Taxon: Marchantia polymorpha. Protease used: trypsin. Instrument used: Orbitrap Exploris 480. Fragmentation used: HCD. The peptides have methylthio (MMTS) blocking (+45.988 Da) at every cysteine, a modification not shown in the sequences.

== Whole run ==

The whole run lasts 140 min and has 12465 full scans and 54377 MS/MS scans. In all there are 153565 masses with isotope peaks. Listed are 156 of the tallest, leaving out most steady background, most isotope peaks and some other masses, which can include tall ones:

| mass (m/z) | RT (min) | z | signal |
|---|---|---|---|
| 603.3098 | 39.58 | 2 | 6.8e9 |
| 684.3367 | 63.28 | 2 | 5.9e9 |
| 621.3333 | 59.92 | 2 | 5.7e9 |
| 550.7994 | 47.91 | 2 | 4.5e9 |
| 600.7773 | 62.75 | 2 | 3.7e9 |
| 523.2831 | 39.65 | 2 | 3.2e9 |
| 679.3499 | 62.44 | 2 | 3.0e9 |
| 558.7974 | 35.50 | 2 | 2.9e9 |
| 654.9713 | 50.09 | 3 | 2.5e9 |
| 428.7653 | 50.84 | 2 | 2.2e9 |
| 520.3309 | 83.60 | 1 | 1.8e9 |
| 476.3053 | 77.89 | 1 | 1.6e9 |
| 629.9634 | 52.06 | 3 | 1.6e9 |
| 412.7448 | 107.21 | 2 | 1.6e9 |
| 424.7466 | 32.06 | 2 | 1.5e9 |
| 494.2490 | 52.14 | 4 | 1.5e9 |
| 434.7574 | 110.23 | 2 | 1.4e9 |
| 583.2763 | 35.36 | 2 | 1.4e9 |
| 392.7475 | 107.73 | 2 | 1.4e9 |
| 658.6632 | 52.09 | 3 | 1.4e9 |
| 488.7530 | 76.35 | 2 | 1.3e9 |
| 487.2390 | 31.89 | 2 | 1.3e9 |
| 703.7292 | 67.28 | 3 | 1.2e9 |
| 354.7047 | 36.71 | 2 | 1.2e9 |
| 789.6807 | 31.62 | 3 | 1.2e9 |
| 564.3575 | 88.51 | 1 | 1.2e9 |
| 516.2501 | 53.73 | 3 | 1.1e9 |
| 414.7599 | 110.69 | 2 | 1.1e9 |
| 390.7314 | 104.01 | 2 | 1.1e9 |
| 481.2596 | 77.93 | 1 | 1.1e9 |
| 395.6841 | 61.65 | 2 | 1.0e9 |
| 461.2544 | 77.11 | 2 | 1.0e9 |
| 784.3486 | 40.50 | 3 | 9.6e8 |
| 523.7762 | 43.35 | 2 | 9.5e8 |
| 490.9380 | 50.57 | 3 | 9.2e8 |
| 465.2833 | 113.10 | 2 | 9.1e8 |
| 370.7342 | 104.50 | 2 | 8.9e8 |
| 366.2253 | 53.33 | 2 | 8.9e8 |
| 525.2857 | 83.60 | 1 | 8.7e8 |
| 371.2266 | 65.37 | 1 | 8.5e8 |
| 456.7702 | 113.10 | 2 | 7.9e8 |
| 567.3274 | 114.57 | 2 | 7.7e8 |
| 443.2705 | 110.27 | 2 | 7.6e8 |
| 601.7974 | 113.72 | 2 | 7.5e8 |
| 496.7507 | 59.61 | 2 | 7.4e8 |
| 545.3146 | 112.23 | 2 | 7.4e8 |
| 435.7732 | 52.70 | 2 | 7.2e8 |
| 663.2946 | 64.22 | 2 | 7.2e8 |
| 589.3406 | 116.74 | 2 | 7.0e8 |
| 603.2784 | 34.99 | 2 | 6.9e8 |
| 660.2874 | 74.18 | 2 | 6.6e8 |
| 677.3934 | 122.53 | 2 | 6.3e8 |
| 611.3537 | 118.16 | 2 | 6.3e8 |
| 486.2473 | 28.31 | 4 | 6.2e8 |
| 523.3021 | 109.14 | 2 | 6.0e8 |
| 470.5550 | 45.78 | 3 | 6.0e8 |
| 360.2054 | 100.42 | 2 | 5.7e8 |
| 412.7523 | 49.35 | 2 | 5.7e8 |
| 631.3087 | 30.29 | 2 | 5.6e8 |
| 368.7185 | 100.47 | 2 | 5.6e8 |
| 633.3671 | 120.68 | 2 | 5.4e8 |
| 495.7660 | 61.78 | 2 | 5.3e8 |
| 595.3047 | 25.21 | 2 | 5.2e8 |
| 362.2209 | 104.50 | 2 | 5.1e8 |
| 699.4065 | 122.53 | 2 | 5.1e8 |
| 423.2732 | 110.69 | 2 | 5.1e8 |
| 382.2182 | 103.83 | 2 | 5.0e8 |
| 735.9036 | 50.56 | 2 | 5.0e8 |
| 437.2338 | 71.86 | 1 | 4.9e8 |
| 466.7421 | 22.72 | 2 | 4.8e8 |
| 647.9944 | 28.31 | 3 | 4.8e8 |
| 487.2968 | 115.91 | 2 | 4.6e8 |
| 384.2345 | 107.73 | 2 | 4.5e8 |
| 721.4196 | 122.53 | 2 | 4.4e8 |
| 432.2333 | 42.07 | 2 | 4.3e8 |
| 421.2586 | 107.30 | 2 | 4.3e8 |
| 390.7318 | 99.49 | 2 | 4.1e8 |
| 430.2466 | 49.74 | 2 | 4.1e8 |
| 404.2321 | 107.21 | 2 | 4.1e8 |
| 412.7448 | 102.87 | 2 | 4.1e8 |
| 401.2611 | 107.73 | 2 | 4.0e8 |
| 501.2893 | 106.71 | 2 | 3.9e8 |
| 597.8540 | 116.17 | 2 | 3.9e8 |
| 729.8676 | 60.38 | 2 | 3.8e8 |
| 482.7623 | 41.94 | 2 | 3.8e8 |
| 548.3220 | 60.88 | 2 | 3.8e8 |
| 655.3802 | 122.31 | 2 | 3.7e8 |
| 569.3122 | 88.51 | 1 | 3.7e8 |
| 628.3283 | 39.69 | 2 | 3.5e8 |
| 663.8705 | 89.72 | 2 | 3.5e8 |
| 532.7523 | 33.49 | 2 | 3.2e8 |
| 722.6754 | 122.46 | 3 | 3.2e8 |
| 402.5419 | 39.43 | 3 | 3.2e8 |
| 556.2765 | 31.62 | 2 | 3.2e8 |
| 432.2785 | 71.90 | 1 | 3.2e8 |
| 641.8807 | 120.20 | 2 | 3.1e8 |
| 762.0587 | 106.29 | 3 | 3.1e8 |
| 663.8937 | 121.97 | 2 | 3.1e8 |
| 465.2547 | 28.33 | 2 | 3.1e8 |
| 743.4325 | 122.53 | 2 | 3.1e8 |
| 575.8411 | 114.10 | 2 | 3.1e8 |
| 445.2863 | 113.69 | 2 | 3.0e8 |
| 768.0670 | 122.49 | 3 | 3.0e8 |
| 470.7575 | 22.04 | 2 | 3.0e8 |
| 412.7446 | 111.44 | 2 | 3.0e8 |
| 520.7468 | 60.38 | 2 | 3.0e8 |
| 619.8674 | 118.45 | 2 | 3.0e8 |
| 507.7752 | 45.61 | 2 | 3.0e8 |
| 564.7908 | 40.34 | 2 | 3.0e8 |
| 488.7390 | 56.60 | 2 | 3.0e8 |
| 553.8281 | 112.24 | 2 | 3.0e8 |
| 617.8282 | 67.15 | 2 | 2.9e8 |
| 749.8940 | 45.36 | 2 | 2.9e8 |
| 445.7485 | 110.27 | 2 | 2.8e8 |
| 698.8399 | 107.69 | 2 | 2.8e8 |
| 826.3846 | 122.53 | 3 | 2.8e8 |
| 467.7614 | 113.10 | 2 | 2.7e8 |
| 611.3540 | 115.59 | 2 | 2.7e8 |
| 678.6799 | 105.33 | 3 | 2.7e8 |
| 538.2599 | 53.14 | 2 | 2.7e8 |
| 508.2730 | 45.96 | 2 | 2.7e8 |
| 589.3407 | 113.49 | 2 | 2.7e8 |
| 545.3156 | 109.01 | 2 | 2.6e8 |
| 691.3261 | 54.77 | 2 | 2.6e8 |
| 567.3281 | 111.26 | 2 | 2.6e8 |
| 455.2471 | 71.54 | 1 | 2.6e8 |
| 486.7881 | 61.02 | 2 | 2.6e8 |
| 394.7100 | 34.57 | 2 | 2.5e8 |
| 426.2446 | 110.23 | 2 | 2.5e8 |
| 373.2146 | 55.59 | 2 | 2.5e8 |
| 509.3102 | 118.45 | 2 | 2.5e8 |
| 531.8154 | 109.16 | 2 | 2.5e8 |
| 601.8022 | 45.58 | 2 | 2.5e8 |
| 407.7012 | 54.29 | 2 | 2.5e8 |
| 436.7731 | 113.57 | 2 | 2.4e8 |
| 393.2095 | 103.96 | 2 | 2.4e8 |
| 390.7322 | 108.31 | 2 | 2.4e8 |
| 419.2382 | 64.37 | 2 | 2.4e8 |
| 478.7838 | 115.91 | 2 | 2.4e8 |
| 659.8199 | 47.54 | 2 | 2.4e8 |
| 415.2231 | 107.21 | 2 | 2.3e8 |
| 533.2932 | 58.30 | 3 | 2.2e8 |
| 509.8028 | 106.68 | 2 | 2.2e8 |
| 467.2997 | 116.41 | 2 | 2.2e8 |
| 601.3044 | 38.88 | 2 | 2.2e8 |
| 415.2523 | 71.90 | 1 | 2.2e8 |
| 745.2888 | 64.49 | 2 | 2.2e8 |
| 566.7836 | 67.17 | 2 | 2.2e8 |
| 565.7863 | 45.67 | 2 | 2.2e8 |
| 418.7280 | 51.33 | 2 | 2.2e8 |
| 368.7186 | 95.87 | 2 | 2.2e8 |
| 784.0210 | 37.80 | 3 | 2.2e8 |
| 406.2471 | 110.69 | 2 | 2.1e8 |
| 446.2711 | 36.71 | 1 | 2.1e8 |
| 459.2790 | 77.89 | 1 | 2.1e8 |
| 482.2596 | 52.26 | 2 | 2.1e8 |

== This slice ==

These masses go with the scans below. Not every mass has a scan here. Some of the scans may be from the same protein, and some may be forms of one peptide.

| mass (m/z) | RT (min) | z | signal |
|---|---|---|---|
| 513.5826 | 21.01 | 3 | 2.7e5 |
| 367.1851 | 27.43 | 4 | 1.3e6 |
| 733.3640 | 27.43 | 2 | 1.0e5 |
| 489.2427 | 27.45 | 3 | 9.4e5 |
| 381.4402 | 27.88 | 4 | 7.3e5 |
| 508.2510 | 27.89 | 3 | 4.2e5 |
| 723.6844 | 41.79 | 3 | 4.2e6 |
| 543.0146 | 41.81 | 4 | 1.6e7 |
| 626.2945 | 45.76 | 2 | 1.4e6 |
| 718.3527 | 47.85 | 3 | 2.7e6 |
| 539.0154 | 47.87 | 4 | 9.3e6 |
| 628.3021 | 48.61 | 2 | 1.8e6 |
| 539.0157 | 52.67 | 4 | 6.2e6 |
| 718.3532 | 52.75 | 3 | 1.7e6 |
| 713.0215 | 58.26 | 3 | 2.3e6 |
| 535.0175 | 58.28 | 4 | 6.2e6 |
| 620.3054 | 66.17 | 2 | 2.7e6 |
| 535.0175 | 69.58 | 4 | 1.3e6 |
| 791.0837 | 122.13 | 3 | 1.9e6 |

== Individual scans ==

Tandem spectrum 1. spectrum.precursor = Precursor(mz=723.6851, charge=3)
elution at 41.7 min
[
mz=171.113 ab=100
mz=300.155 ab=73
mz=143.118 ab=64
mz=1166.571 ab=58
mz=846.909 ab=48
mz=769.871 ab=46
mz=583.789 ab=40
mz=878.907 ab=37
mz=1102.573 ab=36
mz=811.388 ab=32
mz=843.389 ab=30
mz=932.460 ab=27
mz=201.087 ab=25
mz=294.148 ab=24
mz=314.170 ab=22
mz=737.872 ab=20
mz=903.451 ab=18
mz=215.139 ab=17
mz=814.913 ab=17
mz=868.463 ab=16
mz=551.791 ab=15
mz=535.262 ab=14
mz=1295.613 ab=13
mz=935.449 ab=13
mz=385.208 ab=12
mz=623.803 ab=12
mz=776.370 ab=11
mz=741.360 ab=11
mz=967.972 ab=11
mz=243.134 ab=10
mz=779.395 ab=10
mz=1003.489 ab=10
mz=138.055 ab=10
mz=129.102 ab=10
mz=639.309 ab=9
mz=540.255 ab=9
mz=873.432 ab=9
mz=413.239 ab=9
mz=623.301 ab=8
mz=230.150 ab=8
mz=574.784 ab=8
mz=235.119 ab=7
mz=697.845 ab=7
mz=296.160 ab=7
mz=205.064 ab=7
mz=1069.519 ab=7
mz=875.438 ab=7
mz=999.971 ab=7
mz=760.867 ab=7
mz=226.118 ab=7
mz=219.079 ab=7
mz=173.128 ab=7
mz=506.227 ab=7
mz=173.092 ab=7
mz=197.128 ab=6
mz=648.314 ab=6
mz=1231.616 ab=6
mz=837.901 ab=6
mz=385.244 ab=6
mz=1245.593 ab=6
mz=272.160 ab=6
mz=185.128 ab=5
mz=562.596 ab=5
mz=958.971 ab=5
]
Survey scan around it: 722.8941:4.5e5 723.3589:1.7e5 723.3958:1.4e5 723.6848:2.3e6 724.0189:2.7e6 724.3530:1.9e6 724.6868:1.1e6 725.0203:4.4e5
Peak assignments:
y1-H2O: 129.102
a2: 143.118
b2: 171.113
int AE-CO: 173.092
int LA: 185.128
int AE: 201.087
int M[+15.9949]G: 205.064
int EL-CO: 215.139
int AM[+15.9949]: 219.079
y2-CH4SO: 230.150
int PH: 235.119
int EL: 243.134
a3: 272.160
y2: 294.148
int AEL-H2O: 296.160
b3: 300.155
int AEL: 314.170
int AELA: 385.208
a4: 385.244
b4: 413.239
y4: 506.227
y9++: 535.262
y10-CH4SO++: 551.791
y10-H2O++: 574.784
y10++: 583.789
y11-H2O++: 639.309
y11++: 648.314
y12++: 697.845
y14-CH4SO++: 737.872
y13++: 741.360
y14-H2O++: 760.867
y14++: 769.871
y6: 776.370
y15-CH4SO++: 811.388
y15++: 843.389
y16-CH4SO++: 846.909
y8-CH4SO: 868.463
y7: 875.438
y16++: 878.907
y17-CH4SO++: 903.451
y8: 932.460
y17++: 935.449
y18-CH4SO++: 967.972
y18++: 999.971
y9: 1069.519
y10-CH4SO: 1102.573
y10: 1166.571
y11-CH4SO: 1231.616
y11: 1295.613
Match: VAELAM[+15.9949]GSVEPHGVNRPDM[+15.9949]K
Est. probability: 99%
Protein: non-specific serine/threonine protein kinase (Mp_4g18390, A0AAF6BB89)

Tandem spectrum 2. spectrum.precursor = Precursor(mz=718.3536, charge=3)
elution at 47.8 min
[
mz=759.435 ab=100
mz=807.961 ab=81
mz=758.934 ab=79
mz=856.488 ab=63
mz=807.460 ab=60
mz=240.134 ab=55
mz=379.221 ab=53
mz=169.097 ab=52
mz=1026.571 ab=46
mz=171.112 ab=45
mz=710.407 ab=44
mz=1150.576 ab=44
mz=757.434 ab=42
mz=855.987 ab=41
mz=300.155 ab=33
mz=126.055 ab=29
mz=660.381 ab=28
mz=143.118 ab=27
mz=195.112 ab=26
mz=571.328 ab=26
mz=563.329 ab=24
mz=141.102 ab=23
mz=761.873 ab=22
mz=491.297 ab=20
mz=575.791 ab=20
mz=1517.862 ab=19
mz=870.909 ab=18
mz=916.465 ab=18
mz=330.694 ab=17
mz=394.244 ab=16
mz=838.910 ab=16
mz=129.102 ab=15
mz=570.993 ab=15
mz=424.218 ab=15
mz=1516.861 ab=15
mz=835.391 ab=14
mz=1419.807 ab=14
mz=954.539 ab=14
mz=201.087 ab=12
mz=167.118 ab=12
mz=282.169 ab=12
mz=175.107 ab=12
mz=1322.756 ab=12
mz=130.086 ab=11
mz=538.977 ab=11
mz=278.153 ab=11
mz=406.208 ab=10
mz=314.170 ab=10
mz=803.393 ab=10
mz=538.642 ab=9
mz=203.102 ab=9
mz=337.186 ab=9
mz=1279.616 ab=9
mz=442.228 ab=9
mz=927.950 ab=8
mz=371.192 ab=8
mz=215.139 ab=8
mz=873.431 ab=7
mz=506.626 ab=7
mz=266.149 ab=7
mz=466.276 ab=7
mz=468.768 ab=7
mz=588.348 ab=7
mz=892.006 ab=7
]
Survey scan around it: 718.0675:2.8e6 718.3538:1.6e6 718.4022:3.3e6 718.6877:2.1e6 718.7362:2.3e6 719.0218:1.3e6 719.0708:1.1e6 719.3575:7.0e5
Relative to scan 1, the neutral mass is about 15.99 Da lighter. The peaks in common include that scan's b2 and b3. Moved by the same mass, divided by the ion's charge: scan 1's y2 to 278.153, y8 to 916.465, y10 to 1150.576, y10++ to 575.791, y11 to 1279.616.
Peak assignments:
y1-H2O: 129.102
y1-NH3: 130.086
a2: 143.118
b2: 171.112
y2: 278.153
b3: 300.155
y10++: 575.791
y14++: 761.873
y15-CH4SO++: 803.393
y15++: 835.391
y16-CH4SO++: 838.910
y16++: 870.909
y8: 916.465
y10: 1150.576
y11: 1279.616
Match: VAELAM[+15.9949]GSVEPHGVNRPDMK
Est. probability: 90%
Protein: non-specific serine/threonine protein kinase (Mp_4g18390, A0AAF6BB89)
Probable co-eluting peptide: TTPAAPPPPPAKPATPPPPPPR (3+), giving b2 203.102, b4 371.192, b5 442.228, y4 466.276, y5 563.329, y6 660.381, y7 757.434, y10 1026.571, y13 1322.756, y14 1419.807, y15 1516.861

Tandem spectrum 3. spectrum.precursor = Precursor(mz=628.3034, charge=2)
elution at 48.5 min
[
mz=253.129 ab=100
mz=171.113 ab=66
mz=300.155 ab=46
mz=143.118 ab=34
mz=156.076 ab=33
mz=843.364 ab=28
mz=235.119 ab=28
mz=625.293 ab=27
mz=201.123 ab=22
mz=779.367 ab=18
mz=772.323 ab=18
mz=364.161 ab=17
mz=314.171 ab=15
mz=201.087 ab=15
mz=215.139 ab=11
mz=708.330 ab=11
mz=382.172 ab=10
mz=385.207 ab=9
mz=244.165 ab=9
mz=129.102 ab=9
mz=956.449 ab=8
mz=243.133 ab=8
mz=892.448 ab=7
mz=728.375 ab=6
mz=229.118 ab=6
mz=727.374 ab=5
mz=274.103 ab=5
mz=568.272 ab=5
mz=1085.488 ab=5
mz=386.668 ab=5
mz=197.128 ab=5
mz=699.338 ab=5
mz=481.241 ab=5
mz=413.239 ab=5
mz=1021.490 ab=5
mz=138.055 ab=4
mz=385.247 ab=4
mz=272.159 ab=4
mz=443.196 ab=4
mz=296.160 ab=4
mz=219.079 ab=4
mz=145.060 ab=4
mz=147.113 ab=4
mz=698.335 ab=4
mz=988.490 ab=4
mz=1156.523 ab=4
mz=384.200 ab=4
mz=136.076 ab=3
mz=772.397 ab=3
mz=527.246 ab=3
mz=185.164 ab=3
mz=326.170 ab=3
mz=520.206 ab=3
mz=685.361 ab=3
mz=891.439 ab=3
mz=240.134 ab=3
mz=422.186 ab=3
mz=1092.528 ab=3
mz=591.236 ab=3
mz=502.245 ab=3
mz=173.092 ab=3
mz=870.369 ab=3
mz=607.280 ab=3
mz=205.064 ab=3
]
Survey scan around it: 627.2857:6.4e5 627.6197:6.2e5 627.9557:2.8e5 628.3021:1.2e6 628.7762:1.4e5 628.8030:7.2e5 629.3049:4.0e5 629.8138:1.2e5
Against scan 2, this peptide measures about 897.45 Da lighter. The peaks in common include that scan's b2 and b3. Moved by the same mass, divided by the ion's charge: scan 2's y10 to 253.129 (y2 here), y11 to 382.172 (y3 here), y15++ to 386.668 (y7++ here), y16++ to 422.186 (y8++ here).
Peak assignments:
a2: 143.118
int GS: 145.060
y1: 156.076
b2: 171.113
int AE-CO: 173.092
int AE: 201.087
int VE-CO: 201.123
int M[+15.9949]G: 205.064
int EL-CO: 215.139
int AM[+15.9949]: 219.079
int VE: 229.118
y2-H2O: 235.119
int EL: 243.133
y2: 253.129
a3: 272.159
int AEL-H2O: 296.160
b3: 300.155
int AEL: 314.171
int VEP: 326.170
y3-H2O: 364.161
y3: 382.172
int AELA: 385.207
y7++: 386.668
b4: 413.239
y8++: 422.186
y4: 481.241
y5: 568.272
y6-H2O: 607.280
y6: 625.293
y7-CH4SO: 708.330
y7: 772.323
y8-CH4SO: 779.367
y8: 843.364
y9-CH4SO: 892.448
y9: 956.449
y10-CH4SO: 1021.490
y10: 1085.488
y11-CH4SO: 1092.528
y11: 1156.523
Match: VAELAM[+15.9949]GSVEPH
Est. probability: 99%
Protein: non-specific serine/threonine protein kinase (Mp_4g18390, A0AAF6BB89)

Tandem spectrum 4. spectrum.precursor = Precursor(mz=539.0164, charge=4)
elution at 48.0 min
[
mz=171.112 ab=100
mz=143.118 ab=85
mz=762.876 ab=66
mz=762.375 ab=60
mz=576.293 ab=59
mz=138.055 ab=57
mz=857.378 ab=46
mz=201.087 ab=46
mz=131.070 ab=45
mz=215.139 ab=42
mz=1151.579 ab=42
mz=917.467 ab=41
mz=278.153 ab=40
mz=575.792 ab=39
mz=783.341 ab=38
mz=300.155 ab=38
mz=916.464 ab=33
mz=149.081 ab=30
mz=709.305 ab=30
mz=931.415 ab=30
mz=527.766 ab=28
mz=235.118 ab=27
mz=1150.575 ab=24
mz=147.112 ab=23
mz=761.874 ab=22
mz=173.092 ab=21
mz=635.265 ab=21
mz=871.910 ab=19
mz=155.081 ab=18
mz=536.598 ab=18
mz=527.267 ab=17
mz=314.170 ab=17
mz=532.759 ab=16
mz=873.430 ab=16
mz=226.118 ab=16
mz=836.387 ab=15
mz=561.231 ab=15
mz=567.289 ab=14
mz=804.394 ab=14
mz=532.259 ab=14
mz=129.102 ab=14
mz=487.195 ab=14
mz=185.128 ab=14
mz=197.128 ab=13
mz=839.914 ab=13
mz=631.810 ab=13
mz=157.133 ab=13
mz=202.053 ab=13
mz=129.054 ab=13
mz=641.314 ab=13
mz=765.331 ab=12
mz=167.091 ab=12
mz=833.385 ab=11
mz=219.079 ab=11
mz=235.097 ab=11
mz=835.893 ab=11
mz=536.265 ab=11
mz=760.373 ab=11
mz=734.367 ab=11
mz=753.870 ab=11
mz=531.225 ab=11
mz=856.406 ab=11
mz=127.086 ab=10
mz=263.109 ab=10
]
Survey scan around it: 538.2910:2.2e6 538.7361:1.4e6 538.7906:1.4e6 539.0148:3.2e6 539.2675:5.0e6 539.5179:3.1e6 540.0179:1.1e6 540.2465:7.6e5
Same neutral mass as scan 2, at another charge and at about the same time. Shared peaks include scan 2's b2, b3, y2, y8, y10, y10++ and y14++.
Peak assignments:
y1-H2O: 129.102
a2: 143.118
y1: 147.112
b2: 171.112
y2: 278.153
b3: 300.155
int AEL: 314.170
y9++: 527.267
y10++: 575.792
y6: 760.373
y14++: 761.874
y8: 916.464
y10: 1150.575
Match: VAELAM[+15.9949]GSVEPHGVNRPDMK
Est. probability: 90%
Protein: non-specific serine/threonine protein kinase (Mp_4g18390, A0AAF6BB89)

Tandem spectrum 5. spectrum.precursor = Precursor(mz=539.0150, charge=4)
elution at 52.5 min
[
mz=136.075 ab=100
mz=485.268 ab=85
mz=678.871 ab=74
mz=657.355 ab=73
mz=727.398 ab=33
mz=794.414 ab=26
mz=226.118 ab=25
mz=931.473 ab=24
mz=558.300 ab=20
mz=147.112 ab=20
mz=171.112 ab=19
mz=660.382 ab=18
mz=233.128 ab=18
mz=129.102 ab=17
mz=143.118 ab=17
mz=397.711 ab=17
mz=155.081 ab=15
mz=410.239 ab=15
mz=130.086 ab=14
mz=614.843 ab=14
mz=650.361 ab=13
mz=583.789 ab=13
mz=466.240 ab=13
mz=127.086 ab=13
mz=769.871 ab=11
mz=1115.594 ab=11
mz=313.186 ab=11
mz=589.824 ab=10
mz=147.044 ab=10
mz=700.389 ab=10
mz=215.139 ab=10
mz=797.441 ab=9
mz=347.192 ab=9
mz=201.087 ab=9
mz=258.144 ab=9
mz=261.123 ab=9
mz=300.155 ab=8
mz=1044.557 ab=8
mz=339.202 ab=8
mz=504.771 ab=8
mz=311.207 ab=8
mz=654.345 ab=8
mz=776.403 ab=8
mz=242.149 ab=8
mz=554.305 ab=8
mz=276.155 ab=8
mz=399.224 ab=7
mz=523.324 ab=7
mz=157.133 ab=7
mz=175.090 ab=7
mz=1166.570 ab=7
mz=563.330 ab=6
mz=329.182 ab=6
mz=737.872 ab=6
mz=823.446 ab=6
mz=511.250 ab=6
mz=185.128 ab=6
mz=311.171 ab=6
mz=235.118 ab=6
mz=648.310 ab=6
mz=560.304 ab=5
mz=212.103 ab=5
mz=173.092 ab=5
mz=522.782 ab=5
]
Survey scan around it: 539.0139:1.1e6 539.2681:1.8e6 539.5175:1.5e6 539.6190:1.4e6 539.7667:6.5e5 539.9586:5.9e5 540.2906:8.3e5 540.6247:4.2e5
The same precursor as scan 4, but 5 min later. A modification may sit on another residue here, which would move the fragments between the two sites. The peaks in common include that scan's b2, b3 and y1.
Peak assignments:
y1-H2O: 129.102
y1-NH3: 130.086
a2: 143.118
y1: 147.112
b2: 171.112
b3: 300.155
y10++: 583.789
y11++: 648.310
y14-CH4SO++: 737.872
y14++: 769.871
y10: 1166.570
Match: VAELAMGSVEPHGVNRPDM[+15.9949]K
Est. probability: 90%
Protein: non-specific serine/threonine protein kinase (Mp_4g18390, A0AAF6BB89)

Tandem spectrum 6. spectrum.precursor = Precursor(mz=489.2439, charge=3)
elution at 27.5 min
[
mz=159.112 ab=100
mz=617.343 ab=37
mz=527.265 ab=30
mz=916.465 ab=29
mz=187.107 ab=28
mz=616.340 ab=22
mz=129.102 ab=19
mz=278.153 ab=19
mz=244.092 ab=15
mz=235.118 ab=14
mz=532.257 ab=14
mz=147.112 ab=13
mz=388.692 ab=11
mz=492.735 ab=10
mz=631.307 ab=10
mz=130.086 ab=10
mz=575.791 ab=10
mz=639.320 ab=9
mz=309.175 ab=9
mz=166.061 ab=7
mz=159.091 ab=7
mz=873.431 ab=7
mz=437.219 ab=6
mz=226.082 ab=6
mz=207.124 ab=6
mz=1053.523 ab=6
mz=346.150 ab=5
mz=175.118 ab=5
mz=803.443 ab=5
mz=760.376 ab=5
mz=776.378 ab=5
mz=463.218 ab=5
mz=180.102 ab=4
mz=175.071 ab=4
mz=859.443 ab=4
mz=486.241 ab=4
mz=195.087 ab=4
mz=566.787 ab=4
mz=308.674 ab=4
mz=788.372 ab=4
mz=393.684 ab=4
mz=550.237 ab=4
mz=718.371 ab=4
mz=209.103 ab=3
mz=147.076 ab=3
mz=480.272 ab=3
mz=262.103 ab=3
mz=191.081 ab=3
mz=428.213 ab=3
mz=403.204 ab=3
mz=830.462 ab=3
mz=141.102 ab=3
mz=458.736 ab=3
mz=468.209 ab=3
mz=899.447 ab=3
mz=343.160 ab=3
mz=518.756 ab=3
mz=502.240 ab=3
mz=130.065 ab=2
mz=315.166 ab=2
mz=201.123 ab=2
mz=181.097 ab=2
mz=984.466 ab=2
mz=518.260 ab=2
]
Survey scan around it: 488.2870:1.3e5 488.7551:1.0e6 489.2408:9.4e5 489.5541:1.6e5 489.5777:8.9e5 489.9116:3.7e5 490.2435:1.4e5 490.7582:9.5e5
Against scan 4, the neutral mass is about 687.33 Da lighter. Shared peaks include scan 4's y1, y2, y6, y8, y9++ and y10++.
Peak assignments:
y1-H2O: 129.102
y1-NH3: 130.086
y1: 147.112
a2: 159.112
b2: 187.107
int HG: 195.087
int PH-CO: 207.124
int PH: 235.118
y2: 278.153
y8++: 458.736
y9-H2O++: 518.260
y9-NH3++: 518.756
y9++: 527.265
y10-H2O++: 566.787
y10++: 575.791
y11-H2O++: 631.307
y6: 760.376
y7: 859.443
y8: 916.465
y9: 1053.523
Match: SVEPHGVNRPDMK
Est. probability: 99%
Protein: non-specific serine/threonine protein kinase (Mp_4g18390, A0AAF6BB89)

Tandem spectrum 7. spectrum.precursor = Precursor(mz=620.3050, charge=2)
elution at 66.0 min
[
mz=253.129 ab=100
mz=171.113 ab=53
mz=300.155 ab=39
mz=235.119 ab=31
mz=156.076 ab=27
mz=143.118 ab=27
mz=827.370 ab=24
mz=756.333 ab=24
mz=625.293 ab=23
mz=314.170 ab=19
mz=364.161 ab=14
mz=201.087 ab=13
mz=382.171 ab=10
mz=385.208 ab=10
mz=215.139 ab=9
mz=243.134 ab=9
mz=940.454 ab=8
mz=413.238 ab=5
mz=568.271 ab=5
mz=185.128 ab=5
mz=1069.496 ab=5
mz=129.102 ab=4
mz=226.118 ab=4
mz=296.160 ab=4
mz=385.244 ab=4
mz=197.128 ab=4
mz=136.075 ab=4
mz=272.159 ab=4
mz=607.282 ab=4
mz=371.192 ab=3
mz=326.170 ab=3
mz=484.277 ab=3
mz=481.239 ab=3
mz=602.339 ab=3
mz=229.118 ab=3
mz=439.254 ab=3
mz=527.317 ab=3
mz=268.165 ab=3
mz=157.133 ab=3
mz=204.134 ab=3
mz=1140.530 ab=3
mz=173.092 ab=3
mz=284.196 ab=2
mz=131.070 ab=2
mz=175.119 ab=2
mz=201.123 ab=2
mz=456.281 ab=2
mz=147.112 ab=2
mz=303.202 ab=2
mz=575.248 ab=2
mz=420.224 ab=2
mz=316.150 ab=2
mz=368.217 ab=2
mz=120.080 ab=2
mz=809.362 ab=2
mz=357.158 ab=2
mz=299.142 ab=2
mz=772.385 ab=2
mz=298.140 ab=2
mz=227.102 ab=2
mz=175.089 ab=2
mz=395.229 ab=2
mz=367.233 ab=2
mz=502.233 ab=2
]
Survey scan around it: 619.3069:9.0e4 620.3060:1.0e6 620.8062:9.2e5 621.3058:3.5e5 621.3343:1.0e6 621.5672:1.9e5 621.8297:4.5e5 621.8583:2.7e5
Compared with scan 3, this peptide measures about 16.00 Da lighter. Recurring here: scan 3's b3, b4, y1, y2, y3, y4, y5 and y6. Shifted by that mass: that scan's y7 to 756.333, y8 to 827.370, y9 to 940.454, y10 to 1069.496, y11 to 1140.530.
Peak assignments:
a2: 143.118
y1: 156.076
int LA-CO: 157.133
b2: 171.113
int AE-CO: 173.092
int LA: 185.128
int AE: 201.087
int VE-CO: 201.123
int EL-CO: 215.139
int EP: 227.102
int VE: 229.118
y2-H2O: 235.119
int EL: 243.134
y2: 253.129
a3: 272.159
int AEL-H2O: 296.160
int SVE-H2O: 298.140
b3: 300.155
int AEL: 314.170
int SVE: 316.150
int VEP: 326.170
y3-H2O: 364.161
y3: 382.171
int AELA: 385.208
a4: 385.244
b4-H2O: 395.229
b4: 413.238
a5: 456.281
y4: 481.239
b5: 484.277
y5: 568.271
y6-H2O: 607.282
y6: 625.293
y7: 756.333
y8-H2O: 809.362
y8: 827.370
y9: 940.454
y10: 1069.496
y11: 1140.530
Match: VAELAMGSVEPH
Est. probability: 99%
Protein: non-specific serine/threonine protein kinase (Mp_4g18390, A0AAF6BB89)

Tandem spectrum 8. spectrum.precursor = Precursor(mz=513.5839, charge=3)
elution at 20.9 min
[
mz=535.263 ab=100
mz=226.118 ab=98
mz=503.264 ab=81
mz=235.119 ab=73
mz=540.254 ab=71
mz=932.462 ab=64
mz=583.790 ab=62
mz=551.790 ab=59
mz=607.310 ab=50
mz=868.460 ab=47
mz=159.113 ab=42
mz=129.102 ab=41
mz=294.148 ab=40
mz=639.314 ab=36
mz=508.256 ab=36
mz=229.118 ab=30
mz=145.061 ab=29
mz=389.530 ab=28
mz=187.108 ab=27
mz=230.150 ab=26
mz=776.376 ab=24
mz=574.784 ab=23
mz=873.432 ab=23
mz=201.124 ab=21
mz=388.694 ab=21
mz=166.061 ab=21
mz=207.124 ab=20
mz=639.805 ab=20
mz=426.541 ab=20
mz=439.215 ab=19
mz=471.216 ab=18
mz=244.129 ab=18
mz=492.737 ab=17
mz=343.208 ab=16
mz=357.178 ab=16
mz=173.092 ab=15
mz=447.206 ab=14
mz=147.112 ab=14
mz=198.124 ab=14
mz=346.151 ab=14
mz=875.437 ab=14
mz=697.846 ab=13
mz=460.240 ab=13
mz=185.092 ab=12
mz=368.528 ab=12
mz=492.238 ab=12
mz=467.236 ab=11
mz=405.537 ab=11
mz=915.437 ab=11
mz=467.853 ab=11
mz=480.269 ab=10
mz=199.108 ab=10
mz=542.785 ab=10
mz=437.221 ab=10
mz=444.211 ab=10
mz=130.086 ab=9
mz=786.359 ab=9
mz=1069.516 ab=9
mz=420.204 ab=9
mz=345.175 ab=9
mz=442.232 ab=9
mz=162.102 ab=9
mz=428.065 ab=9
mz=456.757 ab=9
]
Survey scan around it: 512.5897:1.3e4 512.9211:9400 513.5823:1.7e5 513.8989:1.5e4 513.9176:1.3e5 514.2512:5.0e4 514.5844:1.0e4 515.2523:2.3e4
Compared with scan 1, the neutral mass is about 630.30 Da lighter. The peaks in common include that scan's y2, y6, y7, y8, y9, y9++, y10++ and y12++.
Peak assignments:
y1-H2O: 129.102
y1-NH3: 130.086
b2: 145.061
y1: 147.112
b3-H2O: 226.118
y2-CH4SO: 230.150
b3: 244.129
y2: 294.148
y3-CH4SO: 345.175
y6++: 388.694
b9++: 439.215
y4-CH4SO: 442.232
y9-CH4SO++: 503.264
b10-H2O++: 508.256
y9++: 535.263
y10-CH4SO++: 551.790
y10-H2O++: 574.784
y10++: 583.790
y11-H2O++: 639.314
y11-NH3++: 639.805
y12++: 697.846
y6: 776.376
y8-CH4SO: 868.460
y7: 875.437
y8-NH3: 915.437
y8: 932.462
y9: 1069.516
Match: GSVEPHGVNRPDM[+15.9949]K
Est. probability: 99%
Protein: non-specific serine/threonine protein kinase (Mp_4g18390, A0AAF6BB89)

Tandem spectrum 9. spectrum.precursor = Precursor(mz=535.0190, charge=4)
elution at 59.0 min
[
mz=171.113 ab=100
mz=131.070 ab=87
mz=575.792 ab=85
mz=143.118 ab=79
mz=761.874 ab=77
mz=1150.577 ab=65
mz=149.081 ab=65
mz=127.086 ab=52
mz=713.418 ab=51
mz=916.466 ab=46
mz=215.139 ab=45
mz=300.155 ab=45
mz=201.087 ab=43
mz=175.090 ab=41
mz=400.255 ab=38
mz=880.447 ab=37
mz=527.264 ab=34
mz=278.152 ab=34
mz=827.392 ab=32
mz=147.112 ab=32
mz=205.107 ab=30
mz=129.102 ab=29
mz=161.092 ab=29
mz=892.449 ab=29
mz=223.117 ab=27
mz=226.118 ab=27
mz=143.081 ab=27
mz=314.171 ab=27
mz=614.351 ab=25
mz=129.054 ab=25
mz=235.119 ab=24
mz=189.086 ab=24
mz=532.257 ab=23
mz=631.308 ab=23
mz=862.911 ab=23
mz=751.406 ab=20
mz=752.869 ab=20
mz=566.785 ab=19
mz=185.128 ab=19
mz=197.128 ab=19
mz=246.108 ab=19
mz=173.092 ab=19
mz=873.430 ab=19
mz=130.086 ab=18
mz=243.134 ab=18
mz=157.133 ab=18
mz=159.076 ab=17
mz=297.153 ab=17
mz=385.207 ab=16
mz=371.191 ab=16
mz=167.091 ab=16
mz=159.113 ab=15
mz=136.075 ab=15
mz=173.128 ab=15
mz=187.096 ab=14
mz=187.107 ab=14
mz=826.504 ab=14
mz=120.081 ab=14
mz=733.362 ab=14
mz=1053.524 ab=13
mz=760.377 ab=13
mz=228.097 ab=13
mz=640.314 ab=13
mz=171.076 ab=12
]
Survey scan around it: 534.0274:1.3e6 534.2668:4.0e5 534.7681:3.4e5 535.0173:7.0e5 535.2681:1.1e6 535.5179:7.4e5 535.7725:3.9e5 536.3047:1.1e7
Compared with scan 5, this peptide measures about 15.98 Da lighter. Shared peaks include scan 5's b2, b3 and y1. Shifted by that mass, divided by the ion's charge: that scan's y10 to 1150.577, y10++ to 575.792, y11++ to 640.314, y14++ to 761.874.
Peak assignments:
y1-H2O: 129.102
y1-NH3: 130.086
a2: 143.118
y1: 147.112
int LA-CO: 157.133
int SV-CO: 159.113
b2: 171.113
int AE-CO: 173.092
int LA: 185.128
int SV: 187.107
int AE: 201.087
int EL-CO: 215.139
int PH: 235.119
int EL: 243.134
y2: 278.152
b3: 300.155
int AEL: 314.171
int AELA: 385.207
y9++: 527.264
y10-H2O++: 566.785
y10++: 575.792
y11-H2O++: 631.308
y11++: 640.314
y13++: 733.362
y14-H2O++: 752.869
y6: 760.377
y14++: 761.874
y15++: 827.392
y16++: 862.911
y8: 916.466
y9: 1053.524
y10: 1150.577
Match: VAELAMGSVEPHGVNRPDMK
Est. probability: 99%
Protein: non-specific serine/threonine protein kinase (Mp_4g18390, A0AAF6BB89)

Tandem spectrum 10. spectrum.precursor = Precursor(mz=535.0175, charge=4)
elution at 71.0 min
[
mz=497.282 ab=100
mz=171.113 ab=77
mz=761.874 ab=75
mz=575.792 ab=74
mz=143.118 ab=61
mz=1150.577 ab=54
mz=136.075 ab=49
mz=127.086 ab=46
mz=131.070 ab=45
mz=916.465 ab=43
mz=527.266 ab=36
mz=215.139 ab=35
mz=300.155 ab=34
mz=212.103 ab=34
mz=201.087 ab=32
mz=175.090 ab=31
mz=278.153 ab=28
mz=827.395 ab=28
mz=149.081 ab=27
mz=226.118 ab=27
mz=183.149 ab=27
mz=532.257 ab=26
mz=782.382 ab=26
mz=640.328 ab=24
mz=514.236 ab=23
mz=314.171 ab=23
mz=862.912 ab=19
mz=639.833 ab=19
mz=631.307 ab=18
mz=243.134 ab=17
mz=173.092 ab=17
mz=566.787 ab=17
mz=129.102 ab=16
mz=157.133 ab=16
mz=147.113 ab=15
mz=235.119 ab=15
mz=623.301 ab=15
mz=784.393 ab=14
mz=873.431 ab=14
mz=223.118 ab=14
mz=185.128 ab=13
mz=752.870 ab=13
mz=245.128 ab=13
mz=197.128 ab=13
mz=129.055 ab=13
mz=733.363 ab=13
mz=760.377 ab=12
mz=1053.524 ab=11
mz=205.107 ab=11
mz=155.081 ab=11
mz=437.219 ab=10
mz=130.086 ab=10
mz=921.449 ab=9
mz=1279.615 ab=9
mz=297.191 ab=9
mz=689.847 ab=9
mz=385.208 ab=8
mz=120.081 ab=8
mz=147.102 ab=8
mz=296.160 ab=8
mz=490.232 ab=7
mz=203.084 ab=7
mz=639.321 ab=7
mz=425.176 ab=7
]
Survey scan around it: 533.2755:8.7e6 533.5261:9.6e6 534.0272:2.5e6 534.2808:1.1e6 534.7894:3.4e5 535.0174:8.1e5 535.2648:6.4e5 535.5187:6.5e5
The same precursor as scan 9, but 12 min later. Shared peaks include scan 9's y9, y9++, y10, y10++, y13++, y14++, y15++ and y16++.
Peak assignments:
y1-H2O: 129.102
y1-NH3: 130.086
a2: 143.118
y1: 147.113
int LA-CO: 157.133
b2: 171.113
int AE-CO: 173.092
int AM-CO: 175.090
int LA: 185.128
int AE: 201.087
int AM: 203.084
int EL-CO: 215.139
int PH: 235.119
int EL: 243.134
y2: 278.153
int AEL-H2O: 296.160
b3: 300.155
int AEL: 314.171
int AELA: 385.208
y4: 490.232
y9++: 527.266
y10-H2O++: 566.787
y10++: 575.792
y11-H2O++: 631.307
y12++: 689.847
y13++: 733.363
y14-H2O++: 752.870
y6: 760.377
y14++: 761.874
y15++: 827.395
y16++: 862.912
y8: 916.465
b18-H2O++: 921.449
y9: 1053.524
y10: 1150.577
y11: 1279.615
Match: VAELAMGSVEPHGVNRPDMK
Est. probability: 99%
Protein: non-specific serine/threonine protein kinase (Mp_4g18390, A0AAF6BB89)

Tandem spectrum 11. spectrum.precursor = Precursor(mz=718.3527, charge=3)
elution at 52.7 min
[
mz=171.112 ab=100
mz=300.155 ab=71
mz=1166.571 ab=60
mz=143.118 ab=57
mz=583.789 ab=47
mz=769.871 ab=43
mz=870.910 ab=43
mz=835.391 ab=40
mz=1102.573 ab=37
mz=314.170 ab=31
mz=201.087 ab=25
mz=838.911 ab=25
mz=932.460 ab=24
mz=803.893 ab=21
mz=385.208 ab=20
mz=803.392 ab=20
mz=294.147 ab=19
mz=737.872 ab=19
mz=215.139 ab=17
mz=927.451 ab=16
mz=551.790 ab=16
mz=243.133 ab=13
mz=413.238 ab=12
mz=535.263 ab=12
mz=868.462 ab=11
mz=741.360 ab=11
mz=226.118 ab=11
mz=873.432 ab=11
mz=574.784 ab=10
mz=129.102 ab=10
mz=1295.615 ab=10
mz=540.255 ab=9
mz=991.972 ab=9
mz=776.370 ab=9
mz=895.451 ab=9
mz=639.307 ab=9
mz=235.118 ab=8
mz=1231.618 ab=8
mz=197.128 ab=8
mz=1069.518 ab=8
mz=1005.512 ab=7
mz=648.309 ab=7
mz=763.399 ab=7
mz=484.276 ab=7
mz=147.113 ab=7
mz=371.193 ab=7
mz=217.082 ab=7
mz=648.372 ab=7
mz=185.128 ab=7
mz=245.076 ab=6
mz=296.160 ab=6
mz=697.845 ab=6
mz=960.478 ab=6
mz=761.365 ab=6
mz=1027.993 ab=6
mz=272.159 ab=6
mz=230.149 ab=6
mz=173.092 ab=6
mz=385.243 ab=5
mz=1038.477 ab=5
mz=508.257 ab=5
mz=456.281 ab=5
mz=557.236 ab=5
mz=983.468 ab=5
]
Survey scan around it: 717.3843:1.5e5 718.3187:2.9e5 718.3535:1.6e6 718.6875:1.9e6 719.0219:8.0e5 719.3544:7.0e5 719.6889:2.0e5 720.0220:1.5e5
Same neutral mass as scan 4, at another charge, but 5 min later. A modification may sit on another residue here, which would move the fragments between the two sites. Recurring here: that scan's b2, b3 and y1.
Peak assignments:
y1-H2O: 129.102
a2: 143.118
y1: 147.113
b2: 171.112
int AE-CO: 173.092
int LA: 185.128
int AE: 201.087
int EL-CO: 215.139
y2-CH4SO: 230.149
int PH: 235.118
int EL: 243.133
a3: 272.159
y2: 294.147
int AEL-H2O: 296.160
b3: 300.155
int AEL: 314.170
int AELA: 385.208
a4: 385.243
b4: 413.238
a5: 456.281
b5: 484.276
y9++: 535.263
y10-CH4SO++: 551.790
y10-H2O++: 574.784
y10++: 583.789
y11-H2O++: 639.307
y11++: 648.309
y12++: 697.845
y14-CH4SO++: 737.872
y13++: 741.360
y14++: 769.871
y6: 776.370
y15-CH4SO++: 803.392
y15-CH4SO++ isotope: 803.893
y15++: 835.391
y16-CH4SO++: 838.911
y8-CH4SO: 868.462
y16++: 870.910
y17-CH4SO++: 895.451
y17++: 927.451
y8: 932.460
y18-NH3++: 983.468
y18++: 991.972
y9: 1069.518
y10-CH4SO: 1102.573
y10: 1166.571
y11-CH4SO: 1231.618
y11: 1295.615
Match: VAELAMGSVEPHGVNRPDM[+15.9949]K
Est. probability: 99%
Protein: non-specific serine/threonine protein kinase (Mp_4g18390, A0AAF6BB89)

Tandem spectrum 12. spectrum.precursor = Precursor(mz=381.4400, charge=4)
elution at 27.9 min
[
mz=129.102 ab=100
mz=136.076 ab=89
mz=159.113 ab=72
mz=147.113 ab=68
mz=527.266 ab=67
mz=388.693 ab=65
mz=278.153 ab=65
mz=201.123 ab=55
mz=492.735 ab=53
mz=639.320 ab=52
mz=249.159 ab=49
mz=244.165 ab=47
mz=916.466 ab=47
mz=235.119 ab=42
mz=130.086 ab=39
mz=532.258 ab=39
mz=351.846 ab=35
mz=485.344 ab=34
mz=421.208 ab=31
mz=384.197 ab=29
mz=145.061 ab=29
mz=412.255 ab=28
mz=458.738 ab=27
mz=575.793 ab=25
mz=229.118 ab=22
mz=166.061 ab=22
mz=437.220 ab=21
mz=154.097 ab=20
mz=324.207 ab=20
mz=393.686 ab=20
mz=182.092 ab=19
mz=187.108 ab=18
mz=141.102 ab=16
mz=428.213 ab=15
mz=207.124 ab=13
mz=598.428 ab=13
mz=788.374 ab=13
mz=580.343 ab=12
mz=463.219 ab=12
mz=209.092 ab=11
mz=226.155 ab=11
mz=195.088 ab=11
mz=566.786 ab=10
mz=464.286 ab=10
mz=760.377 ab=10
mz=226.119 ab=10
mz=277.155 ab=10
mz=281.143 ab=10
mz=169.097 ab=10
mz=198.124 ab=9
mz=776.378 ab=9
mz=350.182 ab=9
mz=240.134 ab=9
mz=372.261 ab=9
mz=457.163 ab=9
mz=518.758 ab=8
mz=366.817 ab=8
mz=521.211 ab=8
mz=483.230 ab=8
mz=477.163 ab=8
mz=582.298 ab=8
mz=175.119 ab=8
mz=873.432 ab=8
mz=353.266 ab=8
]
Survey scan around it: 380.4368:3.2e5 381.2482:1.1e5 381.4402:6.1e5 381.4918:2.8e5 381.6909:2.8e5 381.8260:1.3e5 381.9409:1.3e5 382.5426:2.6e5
Compared with scan 8, this peptide measures about 16.00 Da lighter. The peaks in common include scan 8's b2 and y1. Moved by the same mass, divided by the ion's charge: that scan's y2 to 278.153, y6 to 760.377, y8 to 916.466, y9++ to 527.266, y10++ to 575.793.
Peak assignments:
y1-H2O: 129.102
y1-NH3: 130.086
b2: 145.061
y1: 147.113
b3-H2O: 226.119
y2: 278.153
y9+++: 351.846
y10+++: 384.197
y8++: 458.738
int NRPD: 483.230
y9-NH3++: 518.758
y9++: 527.266
y10-H2O++: 566.786
y10++: 575.793
y6: 760.377
y8: 916.466
Match: GSVEPHGVNRPDMK
Est. probability: 99%
Protein: non-specific serine/threonine protein kinase (Mp_4g18390, A0AAF6BB89)

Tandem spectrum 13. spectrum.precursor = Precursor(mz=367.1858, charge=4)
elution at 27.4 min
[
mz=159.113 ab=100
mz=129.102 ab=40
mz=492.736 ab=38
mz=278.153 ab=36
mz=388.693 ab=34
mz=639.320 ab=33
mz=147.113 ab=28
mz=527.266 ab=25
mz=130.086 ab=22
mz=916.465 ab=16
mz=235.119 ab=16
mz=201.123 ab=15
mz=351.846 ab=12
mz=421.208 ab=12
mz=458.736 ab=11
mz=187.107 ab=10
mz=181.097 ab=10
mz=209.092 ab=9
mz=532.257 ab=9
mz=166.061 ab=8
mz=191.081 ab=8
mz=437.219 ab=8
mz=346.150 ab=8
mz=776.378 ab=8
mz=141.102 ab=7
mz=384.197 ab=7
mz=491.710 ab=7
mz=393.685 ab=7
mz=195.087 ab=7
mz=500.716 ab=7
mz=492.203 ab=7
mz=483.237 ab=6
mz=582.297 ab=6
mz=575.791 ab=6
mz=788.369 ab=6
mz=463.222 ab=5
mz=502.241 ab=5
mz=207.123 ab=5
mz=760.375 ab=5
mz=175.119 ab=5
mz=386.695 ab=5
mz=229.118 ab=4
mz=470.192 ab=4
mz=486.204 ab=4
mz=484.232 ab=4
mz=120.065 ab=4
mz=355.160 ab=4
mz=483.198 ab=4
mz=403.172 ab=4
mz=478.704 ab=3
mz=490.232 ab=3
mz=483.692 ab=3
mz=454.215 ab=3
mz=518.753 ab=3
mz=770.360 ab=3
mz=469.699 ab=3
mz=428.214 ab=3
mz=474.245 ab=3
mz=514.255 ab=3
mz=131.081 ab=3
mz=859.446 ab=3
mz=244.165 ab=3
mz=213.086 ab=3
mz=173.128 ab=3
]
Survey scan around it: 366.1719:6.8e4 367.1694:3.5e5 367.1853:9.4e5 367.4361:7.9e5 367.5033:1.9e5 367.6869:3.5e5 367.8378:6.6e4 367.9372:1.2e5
The same neutral mass as scan 6, in a different charge state and at about the same time. The peaks in common include that scan's y1, y2, y6, y7, y8, y8++, y9++ and y10++.
Peak assignments:
y1-H2O: 129.102
y1-NH3: 130.086
y1: 147.113
a2: 159.113
b2: 187.107
int HG: 195.087
int VE-CO: 201.123
int PH-CO: 207.123
int PD: 213.086
int VE: 229.118
int PH: 235.119
y2: 278.153
y9+++: 351.846
y10+++: 384.197
y8++: 458.736
y4: 490.232
y9-NH3++: 518.753
y9++: 527.266
y10++: 575.791
y6: 760.375
y7: 859.446
y8: 916.465
Match: SVEPHGVNRPDMK
Est. probability: 99%
Protein: non-specific serine/threonine protein kinase (Mp_4g18390, A0AAF6BB89)

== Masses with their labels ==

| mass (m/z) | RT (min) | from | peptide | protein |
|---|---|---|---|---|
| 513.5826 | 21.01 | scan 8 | GSVEPHGVNRPDM[+15.9949]K | non-specific serine/threonine protein kinase (A0AAF6BB89) |
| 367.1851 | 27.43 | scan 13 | SVEPHGVNRPDMK | non-specific serine/threonine protein kinase (A0AAF6BB89) |
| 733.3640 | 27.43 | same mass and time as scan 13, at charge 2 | SVEPHGVNRPDMK | non-specific serine/threonine protein kinase (A0AAF6BB89) |
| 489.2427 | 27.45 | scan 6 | SVEPHGVNRPDMK | non-specific serine/threonine protein kinase (A0AAF6BB89) |
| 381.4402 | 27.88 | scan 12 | GSVEPHGVNRPDMK | non-specific serine/threonine protein kinase (A0AAF6BB89) |
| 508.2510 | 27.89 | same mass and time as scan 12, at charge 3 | GSVEPHGVNRPDMK | non-specific serine/threonine protein kinase (A0AAF6BB89) |
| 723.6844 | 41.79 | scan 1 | VAELAM[+15.9949]GSVEPHGVNRPDM[+15.9949]K | non-specific serine/threonine protein kinase (A0AAF6BB89) |
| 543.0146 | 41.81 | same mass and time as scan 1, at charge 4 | VAELAM[+15.9949]GSVEPHGVNRPDM[+15.9949]K | non-specific serine/threonine protein kinase (A0AAF6BB89) |
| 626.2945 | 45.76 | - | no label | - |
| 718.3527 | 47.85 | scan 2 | VAELAM[+15.9949]GSVEPHGVNRPDMK | non-specific serine/threonine protein kinase (A0AAF6BB89) |
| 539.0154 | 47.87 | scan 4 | VAELAM[+15.9949]GSVEPHGVNRPDMK | non-specific serine/threonine protein kinase (A0AAF6BB89) |
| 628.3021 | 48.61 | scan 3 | VAELAM[+15.9949]GSVEPH | non-specific serine/threonine protein kinase (A0AAF6BB89) |
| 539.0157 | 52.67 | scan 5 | VAELAMGSVEPHGVNRPDM[+15.9949]K | non-specific serine/threonine protein kinase (A0AAF6BB89) |
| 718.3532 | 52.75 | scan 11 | VAELAMGSVEPHGVNRPDM[+15.9949]K | non-specific serine/threonine protein kinase (A0AAF6BB89) |
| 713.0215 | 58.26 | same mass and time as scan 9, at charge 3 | VAELAMGSVEPHGVNRPDMK | non-specific serine/threonine protein kinase (A0AAF6BB89) |
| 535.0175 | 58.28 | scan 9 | VAELAMGSVEPHGVNRPDMK | non-specific serine/threonine protein kinase (A0AAF6BB89) |
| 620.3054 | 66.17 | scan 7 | VAELAMGSVEPH | non-specific serine/threonine protein kinase (A0AAF6BB89) |
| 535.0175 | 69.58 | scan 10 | VAELAMGSVEPHGVNRPDMK | non-specific serine/threonine protein kinase (A0AAF6BB89) |
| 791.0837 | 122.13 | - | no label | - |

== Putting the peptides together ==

- Scans 1, 2, 3, 4, 5, 6, 7, 8, 9, 10, 11, 12 and 13: 4 peptides of non-specific serine/threonine protein kinase (Mp_4g18390, A0AAF6BB89). These scans cover residues 874-893 of its 983 residues.